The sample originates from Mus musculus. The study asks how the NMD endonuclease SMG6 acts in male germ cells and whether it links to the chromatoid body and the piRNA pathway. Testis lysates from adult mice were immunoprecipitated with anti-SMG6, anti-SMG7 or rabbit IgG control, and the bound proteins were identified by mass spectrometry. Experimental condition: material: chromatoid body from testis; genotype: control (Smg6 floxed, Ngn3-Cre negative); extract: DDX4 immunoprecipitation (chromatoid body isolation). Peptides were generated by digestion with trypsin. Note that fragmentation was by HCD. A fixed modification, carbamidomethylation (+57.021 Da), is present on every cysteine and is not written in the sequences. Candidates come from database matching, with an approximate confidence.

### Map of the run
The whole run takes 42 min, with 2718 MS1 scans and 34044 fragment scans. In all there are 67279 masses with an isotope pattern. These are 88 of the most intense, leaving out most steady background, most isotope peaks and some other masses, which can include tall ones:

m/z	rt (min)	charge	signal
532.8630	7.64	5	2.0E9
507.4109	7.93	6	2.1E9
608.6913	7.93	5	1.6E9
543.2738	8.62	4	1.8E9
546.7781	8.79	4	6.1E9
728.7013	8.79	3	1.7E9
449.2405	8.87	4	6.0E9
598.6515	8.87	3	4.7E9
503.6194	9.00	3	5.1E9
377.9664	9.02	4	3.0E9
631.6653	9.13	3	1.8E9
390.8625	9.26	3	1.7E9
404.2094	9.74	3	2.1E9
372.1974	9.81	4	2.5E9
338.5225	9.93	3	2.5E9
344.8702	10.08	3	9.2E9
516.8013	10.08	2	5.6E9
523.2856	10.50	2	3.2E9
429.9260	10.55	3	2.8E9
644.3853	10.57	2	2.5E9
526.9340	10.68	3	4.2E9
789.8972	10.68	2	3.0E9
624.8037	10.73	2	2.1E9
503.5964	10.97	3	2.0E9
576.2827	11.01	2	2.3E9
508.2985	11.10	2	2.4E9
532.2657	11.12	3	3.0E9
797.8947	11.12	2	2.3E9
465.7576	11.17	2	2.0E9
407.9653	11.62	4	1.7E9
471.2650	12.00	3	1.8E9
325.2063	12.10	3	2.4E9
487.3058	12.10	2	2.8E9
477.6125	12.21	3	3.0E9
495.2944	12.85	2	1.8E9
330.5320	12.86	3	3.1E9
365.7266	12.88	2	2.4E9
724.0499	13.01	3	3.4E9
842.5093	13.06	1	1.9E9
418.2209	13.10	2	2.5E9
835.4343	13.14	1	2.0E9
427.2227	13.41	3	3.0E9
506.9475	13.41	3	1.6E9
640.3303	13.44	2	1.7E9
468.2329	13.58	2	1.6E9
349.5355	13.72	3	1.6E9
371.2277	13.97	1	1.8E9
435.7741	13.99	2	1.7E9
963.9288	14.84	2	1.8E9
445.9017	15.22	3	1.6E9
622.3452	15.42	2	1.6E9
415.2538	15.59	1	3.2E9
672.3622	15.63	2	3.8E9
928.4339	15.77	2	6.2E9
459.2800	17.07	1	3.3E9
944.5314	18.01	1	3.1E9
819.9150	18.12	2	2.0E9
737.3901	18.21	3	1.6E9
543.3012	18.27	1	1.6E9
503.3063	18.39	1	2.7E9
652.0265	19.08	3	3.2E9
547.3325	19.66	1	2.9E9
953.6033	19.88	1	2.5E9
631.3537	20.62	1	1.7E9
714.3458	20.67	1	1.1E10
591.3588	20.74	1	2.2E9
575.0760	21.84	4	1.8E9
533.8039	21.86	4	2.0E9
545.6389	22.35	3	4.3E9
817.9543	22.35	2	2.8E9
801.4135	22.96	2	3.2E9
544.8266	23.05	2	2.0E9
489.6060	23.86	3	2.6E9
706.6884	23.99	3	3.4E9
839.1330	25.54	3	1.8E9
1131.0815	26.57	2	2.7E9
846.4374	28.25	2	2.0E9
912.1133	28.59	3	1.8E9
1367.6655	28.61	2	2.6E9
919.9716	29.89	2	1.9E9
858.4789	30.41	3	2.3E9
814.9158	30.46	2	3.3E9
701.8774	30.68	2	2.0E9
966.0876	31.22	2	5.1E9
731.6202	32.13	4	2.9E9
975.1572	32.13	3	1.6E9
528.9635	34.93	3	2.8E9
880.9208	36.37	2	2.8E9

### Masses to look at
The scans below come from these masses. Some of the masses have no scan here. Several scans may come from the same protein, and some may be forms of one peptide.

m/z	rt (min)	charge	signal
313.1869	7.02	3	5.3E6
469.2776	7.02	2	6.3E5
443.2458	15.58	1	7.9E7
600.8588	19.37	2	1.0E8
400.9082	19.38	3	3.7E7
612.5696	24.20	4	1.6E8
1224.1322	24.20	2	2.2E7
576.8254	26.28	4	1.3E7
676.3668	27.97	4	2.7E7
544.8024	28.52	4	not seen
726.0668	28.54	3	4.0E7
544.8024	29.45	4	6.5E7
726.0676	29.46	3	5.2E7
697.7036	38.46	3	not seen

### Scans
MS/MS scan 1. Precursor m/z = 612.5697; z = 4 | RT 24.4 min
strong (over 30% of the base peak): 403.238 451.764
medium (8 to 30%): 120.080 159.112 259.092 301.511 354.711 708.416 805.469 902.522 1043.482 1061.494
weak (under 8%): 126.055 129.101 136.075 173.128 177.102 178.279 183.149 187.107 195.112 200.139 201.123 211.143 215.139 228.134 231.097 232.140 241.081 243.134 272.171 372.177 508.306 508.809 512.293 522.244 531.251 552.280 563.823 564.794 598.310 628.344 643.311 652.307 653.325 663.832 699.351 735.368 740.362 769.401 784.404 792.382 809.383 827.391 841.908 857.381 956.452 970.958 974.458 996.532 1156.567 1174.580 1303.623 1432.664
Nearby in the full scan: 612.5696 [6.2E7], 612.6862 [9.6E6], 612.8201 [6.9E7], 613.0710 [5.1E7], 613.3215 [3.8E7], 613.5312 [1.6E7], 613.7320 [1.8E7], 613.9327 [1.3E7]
First choice: SVLDHTSSFSLEELPPPVHLSR
Conf.: 99%
Source protein: Tudor domain-containing protein 7 (Tdrd7, Q8K1H1)
Matched peaks:
512.29: y4
708.42: y6
354.71: y6^2+
805.47: y7
403.24: y7^2+
902.52: y8
451.76: y8^2+
301.51: y8^3+
508.31: y9^2+
187.11: b2
552.28: b5
653.33: b6
740.36: b7
827.39: b8
974.46: b9
1061.49: b10
531.25: b10^2+
1174.58: b11
1303.62: b12
652.31: b12^2+
1432.66: b13
563.82: y10-H2O^2+
628.34: y11-H2O^2+
809.38: b8-H2O
956.45: b9-H2O
1043.48: b10-H2O
522.24: b10-H2O^2+
1156.57: b11-H2O
643.31: b12-H2O^2+
159.11: a2
173.13: int SL-CO
183.15: int LP-CO
195.11: int PP
201.12: int SL
211.14: int LP
215.14: int LE-CO
231.10: int EE-CO
241.08: int EE-H2O
243.13: int LE
259.09: int EE
372.18: int LEE
120.08: Imm-F
508.81: y9^2+ 13C

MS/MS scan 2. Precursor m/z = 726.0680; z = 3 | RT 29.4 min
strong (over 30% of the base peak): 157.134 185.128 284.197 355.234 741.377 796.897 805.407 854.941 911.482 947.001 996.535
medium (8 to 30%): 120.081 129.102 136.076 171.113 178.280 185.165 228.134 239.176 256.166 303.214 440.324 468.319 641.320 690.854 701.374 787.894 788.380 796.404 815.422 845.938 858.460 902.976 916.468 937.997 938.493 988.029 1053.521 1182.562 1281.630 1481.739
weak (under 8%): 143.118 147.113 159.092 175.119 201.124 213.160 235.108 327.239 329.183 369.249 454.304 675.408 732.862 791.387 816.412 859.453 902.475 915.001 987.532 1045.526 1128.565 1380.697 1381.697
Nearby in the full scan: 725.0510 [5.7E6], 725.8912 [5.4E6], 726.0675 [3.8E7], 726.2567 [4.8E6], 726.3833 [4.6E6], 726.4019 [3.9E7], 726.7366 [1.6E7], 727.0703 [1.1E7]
First choice: ALVALVQTVVEHTNPWDRK
Conf.: 99%
Source protein: Tudor domain-containing protein 7 (Tdrd7, Q8K1H1)
Matched peaks:
147.11: y1
303.21: y2
701.37: y5
815.42: y6
916.47: y7
1053.52: y8
1182.56: y9
1281.63: y10
641.32: y10^2+
1380.70: y11
690.85: y11^2+
1481.74: y12
741.38: y12^2+
805.41: y13^2+
854.94: y14^2+
911.48: y15^2+
947.00: y16^2+
996.54: y17^2+
185.13: b2
284.20: b3
355.23: b4
468.32: b5
129.10: y1-H2O
732.86: y12-NH3^2+
796.40: y13-H2O^2+
796.90: y13-NH3^2+
845.94: y14-H2O^2+
902.48: y15-H2O^2+
902.98: y15-NH3^2+
938.00: y16-H2O^2+
938.49: y16-NH3^2+
987.53: y17-H2O^2+
988.03: y17-NH3^2+
157.13: a2
327.24: a4
440.32: a5
143.12: int VA-CO
171.11: int VA
185.17: int LV-CO
201.12: int TV
213.16: int LV
228.13: int VQ
329.18: int VQT
159.09: Imm-W
1381.70: y11 13C

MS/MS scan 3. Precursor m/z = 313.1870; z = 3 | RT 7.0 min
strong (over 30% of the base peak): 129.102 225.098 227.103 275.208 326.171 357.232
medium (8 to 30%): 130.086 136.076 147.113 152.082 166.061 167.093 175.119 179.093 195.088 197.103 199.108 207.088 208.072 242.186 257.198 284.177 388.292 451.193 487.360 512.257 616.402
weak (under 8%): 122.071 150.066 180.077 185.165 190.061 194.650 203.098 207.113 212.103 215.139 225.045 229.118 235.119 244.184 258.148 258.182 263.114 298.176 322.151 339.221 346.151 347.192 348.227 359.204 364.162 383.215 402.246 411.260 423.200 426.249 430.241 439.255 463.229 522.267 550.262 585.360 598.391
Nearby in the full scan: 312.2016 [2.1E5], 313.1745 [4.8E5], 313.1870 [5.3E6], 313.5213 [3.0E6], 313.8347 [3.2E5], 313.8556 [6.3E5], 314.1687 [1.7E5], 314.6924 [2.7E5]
First choice: SHPEVIKK
Conf.: 99%
Source protein: Tudor domain-containing protein 7 (Tdrd7, Q8K1H1)
Matched peaks:
147.11: y1
275.21: y2
388.29: y3
194.65: y3^2+
487.36: y4
244.18: y4^2+
616.40: y5
357.23: y6^2+
284.18: y7^3+
225.10: b2
322.15: b3
451.19: b4
550.26: b5
129.10: y1-H2O
130.09: y1-NH3
257.20: y2-H2O
258.18: y2-NH3
598.39: y5-H2O
348.23: y6-H2O^2+
207.09: b2-H2O
197.10: a2
423.20: a4
522.27: a5
199.11: int PE-CO
227.10: int PE
229.12: int EV
235.12: int HP
242.19: int IK
326.17: int PEV
346.15: int HPE-H2O
364.16: int HPE
439.26: int PEVI
463.23: int HPEV

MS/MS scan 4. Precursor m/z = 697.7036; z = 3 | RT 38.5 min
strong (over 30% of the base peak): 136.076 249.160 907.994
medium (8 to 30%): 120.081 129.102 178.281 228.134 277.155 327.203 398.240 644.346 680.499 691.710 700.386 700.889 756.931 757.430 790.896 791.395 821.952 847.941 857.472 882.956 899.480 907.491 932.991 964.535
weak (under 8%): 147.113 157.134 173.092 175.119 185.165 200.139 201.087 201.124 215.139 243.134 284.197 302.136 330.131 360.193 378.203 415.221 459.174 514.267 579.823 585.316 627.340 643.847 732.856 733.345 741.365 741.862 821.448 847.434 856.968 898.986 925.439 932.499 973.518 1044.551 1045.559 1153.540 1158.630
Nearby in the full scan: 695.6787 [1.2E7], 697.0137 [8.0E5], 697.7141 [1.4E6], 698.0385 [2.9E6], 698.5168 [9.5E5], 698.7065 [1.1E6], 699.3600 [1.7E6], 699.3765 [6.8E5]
First choice: [Carbamyl]-ALVALVQTVVEHTNPWDR
Conf.: 35%
Source protein: Tudor domain-containing protein 7 (Tdrd7, Q8K1H1), if the peptide is right
Matched peaks:
175.12: y1
1153.54: y9
741.37: y12^2+
790.90: y13^2+
847.43: y14^2+
882.96: y15^2+
932.50: y16^2+
228.13: b2
327.20: b3
398.24: b4
200.14: a2
741.86: y12^2+ 13C
791.40: y13^2+ 13C
847.94: y14^2+ 13C

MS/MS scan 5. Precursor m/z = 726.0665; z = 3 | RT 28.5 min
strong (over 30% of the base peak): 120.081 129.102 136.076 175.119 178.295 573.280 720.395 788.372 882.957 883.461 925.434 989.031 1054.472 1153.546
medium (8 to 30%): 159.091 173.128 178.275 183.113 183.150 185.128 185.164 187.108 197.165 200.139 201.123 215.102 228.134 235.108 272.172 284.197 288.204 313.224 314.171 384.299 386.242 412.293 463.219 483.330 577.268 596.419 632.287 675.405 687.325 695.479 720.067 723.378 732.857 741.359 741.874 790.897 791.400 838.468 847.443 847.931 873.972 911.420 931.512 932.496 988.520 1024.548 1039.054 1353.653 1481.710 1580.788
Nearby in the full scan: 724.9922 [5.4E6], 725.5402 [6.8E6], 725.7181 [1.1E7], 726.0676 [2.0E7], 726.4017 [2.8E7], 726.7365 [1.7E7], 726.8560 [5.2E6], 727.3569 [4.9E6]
First choice: KALVALVQTVVEHTNPWDR
Conf.: 99%
Source protein: Tudor domain-containing protein 7 (Tdrd7, Q8K1H1)
Matched peaks:
175.12: y1
573.28: y4
687.33: y5
788.37: y6
925.43: y7
463.22: y7^2+
1054.47: y8
1153.55: y9
577.27: y9^2+
1353.65: y11
1481.71: y12
741.36: y12^2+
1580.79: y13
790.90: y13^2+
847.44: y14^2+
882.96: y15^2+
932.50: y16^2+
989.03: y17^2+
1024.55: y18^2+
200.14: b2
313.22: b3
412.29: b4
483.33: b5
596.42: b6
695.48: b7
732.86: y12-NH3^2+
183.11: b2-NH3
384.30: a4
720.07: prec-H2O^3+
720.40: prec-NH3^3+
173.13: int TV-CO
185.13: int AL
201.12: int TV
228.13: int VQ
284.20: int ALV
159.09: Imm-W
791.40: y13^2+ 13C
883.46: y15^2+ 13C

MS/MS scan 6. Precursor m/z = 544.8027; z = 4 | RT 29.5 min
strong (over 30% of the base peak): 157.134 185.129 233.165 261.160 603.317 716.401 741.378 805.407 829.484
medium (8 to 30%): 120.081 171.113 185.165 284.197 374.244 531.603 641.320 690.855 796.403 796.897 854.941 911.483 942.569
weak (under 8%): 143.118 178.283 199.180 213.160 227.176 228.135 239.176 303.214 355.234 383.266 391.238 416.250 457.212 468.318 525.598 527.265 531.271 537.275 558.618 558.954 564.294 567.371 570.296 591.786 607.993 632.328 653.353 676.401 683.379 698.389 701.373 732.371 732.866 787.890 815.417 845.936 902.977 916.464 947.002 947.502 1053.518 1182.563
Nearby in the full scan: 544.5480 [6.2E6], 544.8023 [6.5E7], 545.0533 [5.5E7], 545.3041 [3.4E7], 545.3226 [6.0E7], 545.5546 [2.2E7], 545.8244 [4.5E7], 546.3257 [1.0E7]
Same neutral mass as scan 2, at another charge and at about the same time. Recurring here: scan 2's y9, y10^2+, y11^2+, y12^2+, y13^2+, y14^2+, y15^2+ and y16^2+.
First choice: ALVALVQTVVEHTNPWDRK
Conf.: 99%
Source protein: Tudor domain-containing protein 7 (Tdrd7, Q8K1H1)
Matched peaks:
303.21: y2
701.37: y5
815.42: y6
916.46: y7
1053.52: y8
527.27: y8^2+
1182.56: y9
591.79: y9^2+
641.32: y10^2+
690.86: y11^2+
741.38: y12^2+
805.41: y13^2+
537.28: y13^3+
854.94: y14^2+
570.30: y14^3+
911.48: y15^2+
607.99: y15^3+
947.00: y16^2+
185.13: b2
284.20: b3
355.23: b4
468.32: b5
732.37: y12-H2O^2+
732.87: y12-NH3^2+
796.40: y13-H2O^2+
796.90: y13-NH3^2+
845.94: y14-H2O^2+
902.98: y15-NH3^2+
157.13: a2
143.12: int VA-CO
171.11: int VA
185.17: int LV-CO
213.16: int LV
228.14: int VQ
383.27: int VALV
947.50: y16^2+ 13C
Probably co-isolated: FLILPDMLK (2+, m/z 545.32): b2 261.16, b3 374.24, y3 391.24, y5 603.32, y6 716.40, y7 829.48, y8 942.57

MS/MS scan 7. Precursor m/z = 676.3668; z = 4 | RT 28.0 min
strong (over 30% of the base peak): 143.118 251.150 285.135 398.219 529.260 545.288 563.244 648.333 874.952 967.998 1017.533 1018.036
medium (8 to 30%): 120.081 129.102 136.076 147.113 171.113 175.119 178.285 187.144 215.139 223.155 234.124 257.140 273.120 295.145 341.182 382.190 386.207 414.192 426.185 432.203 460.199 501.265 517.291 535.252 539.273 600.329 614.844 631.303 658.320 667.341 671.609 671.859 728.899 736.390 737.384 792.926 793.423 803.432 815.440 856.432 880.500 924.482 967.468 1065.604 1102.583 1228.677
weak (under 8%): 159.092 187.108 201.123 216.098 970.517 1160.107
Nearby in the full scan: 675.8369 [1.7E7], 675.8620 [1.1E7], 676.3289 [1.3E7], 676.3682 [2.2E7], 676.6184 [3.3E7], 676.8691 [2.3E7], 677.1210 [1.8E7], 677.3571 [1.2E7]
First choice: GILTNGLVSVYELDYGKHELVNIR
Conf.: 99%
Source protein: Tudor domain-containing protein 7 (Tdrd7, Q8K1H1)
Matched peaks:
175.12: y1
880.50: y7
1228.68: y10
614.84: y10^2+
728.90: y12^2+
793.42: y13^2+
874.95: y14^2+
924.48: y15^2+
968.00: y16^2+
1017.53: y17^2+
1102.58: y19^2+
171.11: b2
143.12: a2
671.86: prec-H2O^4+
273.12: int TNG
136.08: Imm-Y
1018.04: y17^2+ 13C

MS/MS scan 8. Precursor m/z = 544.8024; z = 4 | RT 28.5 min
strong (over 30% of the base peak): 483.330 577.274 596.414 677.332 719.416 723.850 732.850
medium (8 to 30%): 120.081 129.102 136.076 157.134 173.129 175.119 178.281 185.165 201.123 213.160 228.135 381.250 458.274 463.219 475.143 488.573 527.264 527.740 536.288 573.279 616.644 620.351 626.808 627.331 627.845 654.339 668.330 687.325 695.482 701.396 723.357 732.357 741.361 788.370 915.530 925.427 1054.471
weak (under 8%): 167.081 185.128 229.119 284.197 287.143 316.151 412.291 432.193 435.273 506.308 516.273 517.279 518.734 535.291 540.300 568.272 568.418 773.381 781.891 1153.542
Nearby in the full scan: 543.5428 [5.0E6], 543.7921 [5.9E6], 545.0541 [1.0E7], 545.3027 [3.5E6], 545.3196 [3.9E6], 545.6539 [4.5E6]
The same neutral mass as scan 5, at another charge and at about the same time. Shared peaks include that scan's y5, y6, y7, y7^2+, y8, y9, y9^2+ and y12^2+.
First choice: KALVALVQTVVEHTNPWDR
Conf.: 99%
Source protein: Tudor domain-containing protein 7 (Tdrd7, Q8K1H1)
Matched peaks:
175.12: y1
573.28: y4
287.14: y4^2+
687.33: y5
788.37: y6
925.43: y7
463.22: y7^2+
1054.47: y8
527.74: y8^2+
1153.54: y9
577.27: y9^2+
626.81: y10^2+
677.33: y11^2+
741.36: y12^2+
412.29: b4
483.33: b5
596.41: b6
695.48: b7
518.73: y8-H2O^2+
568.27: y9-H2O^2+
668.33: y11-H2O^2+
732.36: y12-H2O^2+
732.85: y12-NH3^2+
781.89: y13-H2O^2+
568.42: a6
540.30: prec-H2O^4+
157.13: int AL-CO
173.13: int TV-CO
185.13: int AL
185.17: int LV-CO
201.12: int TV
213.16: int LV
228.14: int VQ
229.12: int VE
284.20: int ALV

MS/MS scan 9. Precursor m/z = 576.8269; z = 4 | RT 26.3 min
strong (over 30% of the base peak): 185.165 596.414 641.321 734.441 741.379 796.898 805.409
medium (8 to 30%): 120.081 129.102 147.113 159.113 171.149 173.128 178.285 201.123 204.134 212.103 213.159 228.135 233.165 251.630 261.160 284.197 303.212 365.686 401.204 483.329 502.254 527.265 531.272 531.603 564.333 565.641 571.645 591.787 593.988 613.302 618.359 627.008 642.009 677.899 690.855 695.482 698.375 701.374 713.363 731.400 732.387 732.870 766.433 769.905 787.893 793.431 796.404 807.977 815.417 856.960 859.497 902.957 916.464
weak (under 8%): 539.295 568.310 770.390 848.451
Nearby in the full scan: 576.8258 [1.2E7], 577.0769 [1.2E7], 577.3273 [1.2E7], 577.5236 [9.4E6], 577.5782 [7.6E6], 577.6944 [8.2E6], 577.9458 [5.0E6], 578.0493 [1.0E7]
Compared with scan 2, this peptide measures about 128.10 Da heavier. Recurring here: scan 2's y2, y5, y6, y7, y10^2+, y11^2+, y12^2+ and y13^2+. Shifted by that mass: that scan's b4 to 483.33 (b5 here), b5 to 596.41 (b6 here).
First choice: KALVALVQTVVEHTNPWDRK
Conf.: 99%
Source protein: Tudor domain-containing protein 7 (Tdrd7, Q8K1H1)
Matched peaks:
147.11: y1
303.21: y2
701.37: y5
815.42: y6
916.46: y7
527.27: y8^2+
591.79: y9^2+
641.32: y10^2+
690.86: y11^2+
741.38: y12^2+
805.41: y13^2+
483.33: b5
596.41: b6
695.48: b7
129.10: y1-H2O
732.87: y12-NH3^2+
796.40: y13-H2O^2+
796.90: y13-NH3^2+
233.17: b5-H2O^2+
173.13: int TV-CO
185.17: int LV-CO
201.12: int TV
212.10: int NP
213.16: int LV
228.14: int VQ
284.20: int ALV

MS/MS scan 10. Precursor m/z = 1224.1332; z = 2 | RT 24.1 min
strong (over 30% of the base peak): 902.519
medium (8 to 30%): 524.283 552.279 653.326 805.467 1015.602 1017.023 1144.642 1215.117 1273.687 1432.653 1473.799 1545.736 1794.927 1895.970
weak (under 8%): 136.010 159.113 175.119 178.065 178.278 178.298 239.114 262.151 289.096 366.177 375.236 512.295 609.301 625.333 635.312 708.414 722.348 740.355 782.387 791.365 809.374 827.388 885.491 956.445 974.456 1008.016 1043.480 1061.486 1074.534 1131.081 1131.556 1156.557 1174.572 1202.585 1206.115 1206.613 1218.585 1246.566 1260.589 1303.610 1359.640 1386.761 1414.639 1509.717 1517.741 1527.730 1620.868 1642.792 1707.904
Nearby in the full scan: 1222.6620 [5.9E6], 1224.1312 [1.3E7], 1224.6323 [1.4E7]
The same neutral mass as scan 1, at another charge and at about the same time. The peaks in common include scan 1's b10, b11, b12, b13, y4, y6, y7 and y8.
First choice: SVLDHTSSFSLEELPPPVHLSR
Conf.: 99%
Source protein: Tudor domain-containing protein 7 (Tdrd7, Q8K1H1)
Matched peaks:
175.12: y1
262.15: y2
375.24: y3
512.30: y4
708.41: y6
805.47: y7
902.52: y8
1015.60: y9
1144.64: y10
1273.69: y11
1386.76: y12
1473.80: y13
1620.87: y14
1707.90: y15
1794.93: y16
1895.97: y17
1017.02: y18^2+
1074.53: y19^2+
1131.08: y20^2+
552.28: b5
653.33: b6
740.36: b7
827.39: b8
974.46: b9
1061.49: b10
1174.57: b11
1303.61: b12
1432.65: b13
1545.74: b14
1642.79: b15
885.49: y8-NH3
1008.02: y18-H2O^2+
635.31: b6-H2O
722.35: b7-H2O
809.37: b8-H2O
956.45: b9-H2O
1043.48: b10-H2O
1156.56: b11-H2O
1414.64: b13-H2O
1527.73: b14-H2O
159.11: a2
524.28: a5
625.33: a6
1517.74: a14
1215.12: prec-H2O^2+
239.11: int HT
366.18: int LDH

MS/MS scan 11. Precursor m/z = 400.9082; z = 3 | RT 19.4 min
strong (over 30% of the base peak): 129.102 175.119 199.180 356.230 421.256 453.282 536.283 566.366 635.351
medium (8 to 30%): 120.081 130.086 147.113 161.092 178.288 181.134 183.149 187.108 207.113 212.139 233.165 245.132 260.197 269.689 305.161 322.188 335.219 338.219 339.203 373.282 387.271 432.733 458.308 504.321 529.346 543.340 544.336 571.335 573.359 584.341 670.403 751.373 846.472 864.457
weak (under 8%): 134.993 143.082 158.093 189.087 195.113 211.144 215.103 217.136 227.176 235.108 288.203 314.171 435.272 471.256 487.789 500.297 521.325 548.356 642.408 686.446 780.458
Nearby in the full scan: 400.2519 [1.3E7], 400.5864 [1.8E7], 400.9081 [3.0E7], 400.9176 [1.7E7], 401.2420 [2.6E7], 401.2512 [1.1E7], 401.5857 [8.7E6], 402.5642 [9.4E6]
First choice: KVQPLVDVFR
Conf.: 99%
Source protein: Tudor domain-containing protein 7 (Tdrd7, Q8K1H1)
Matched peaks:
175.12: y1
322.19: y2
421.26: y3
536.28: y4
635.35: y5
356.23: b3
453.28: b4
566.37: b5
780.46: b7
158.09: y1-NH3
305.16: y2-NH3
211.14: b2-NH3
338.22: b3-H2O
339.20: b3-NH3
435.27: b4-H2O
548.36: b5-H2O
187.11: int VD-CO
215.10: int VD
314.17: int VDV
120.08: Imm-F
Probably co-isolated: VRPFAVAAVLR (3+, m/z 400.25): y2 288.20, y3 387.27, y4 458.31, b4 500.30, y5 529.35, b5 571.34, b6 670.40

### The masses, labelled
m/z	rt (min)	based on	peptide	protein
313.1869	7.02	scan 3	SHPEVIKK	Tdrd7
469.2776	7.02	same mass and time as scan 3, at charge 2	SHPEVIKK	Tdrd7
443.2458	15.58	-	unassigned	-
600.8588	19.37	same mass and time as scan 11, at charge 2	KVQPLVDVFR	Tdrd7
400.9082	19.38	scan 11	KVQPLVDVFR	Tdrd7
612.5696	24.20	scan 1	SVLDHTSSFSLEELPPPVHLSR	Tdrd7
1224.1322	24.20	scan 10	SVLDHTSSFSLEELPPPVHLSR	Tdrd7
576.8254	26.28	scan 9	KALVALVQTVVEHTNPWDRK	Tdrd7
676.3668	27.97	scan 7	GILTNGLVSVYELDYGKHELVNIR	Tdrd7
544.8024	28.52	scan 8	KALVALVQTVVEHTNPWDR	Tdrd7
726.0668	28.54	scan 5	KALVALVQTVVEHTNPWDR	Tdrd7
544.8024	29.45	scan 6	ALVALVQTVVEHTNPWDRK	Tdrd7
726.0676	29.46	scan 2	ALVALVQTVVEHTNPWDRK	Tdrd7
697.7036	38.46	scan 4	[Carbamyl]-ALVALVQTVVEHTNPWDR (only a guess)	Tdrd7, if the peptide is right

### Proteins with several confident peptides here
- Scans 1, 2, 3, 5, 6, 7, 8, 9, 10 and 11: 7 peptides of Tudor domain-containing protein 7 (Tdrd7, Q8K1H1). These scans cover residues 868-897, 968-1001 and 1035-1054 of its 1086 residues. Scan 4 may belong here too.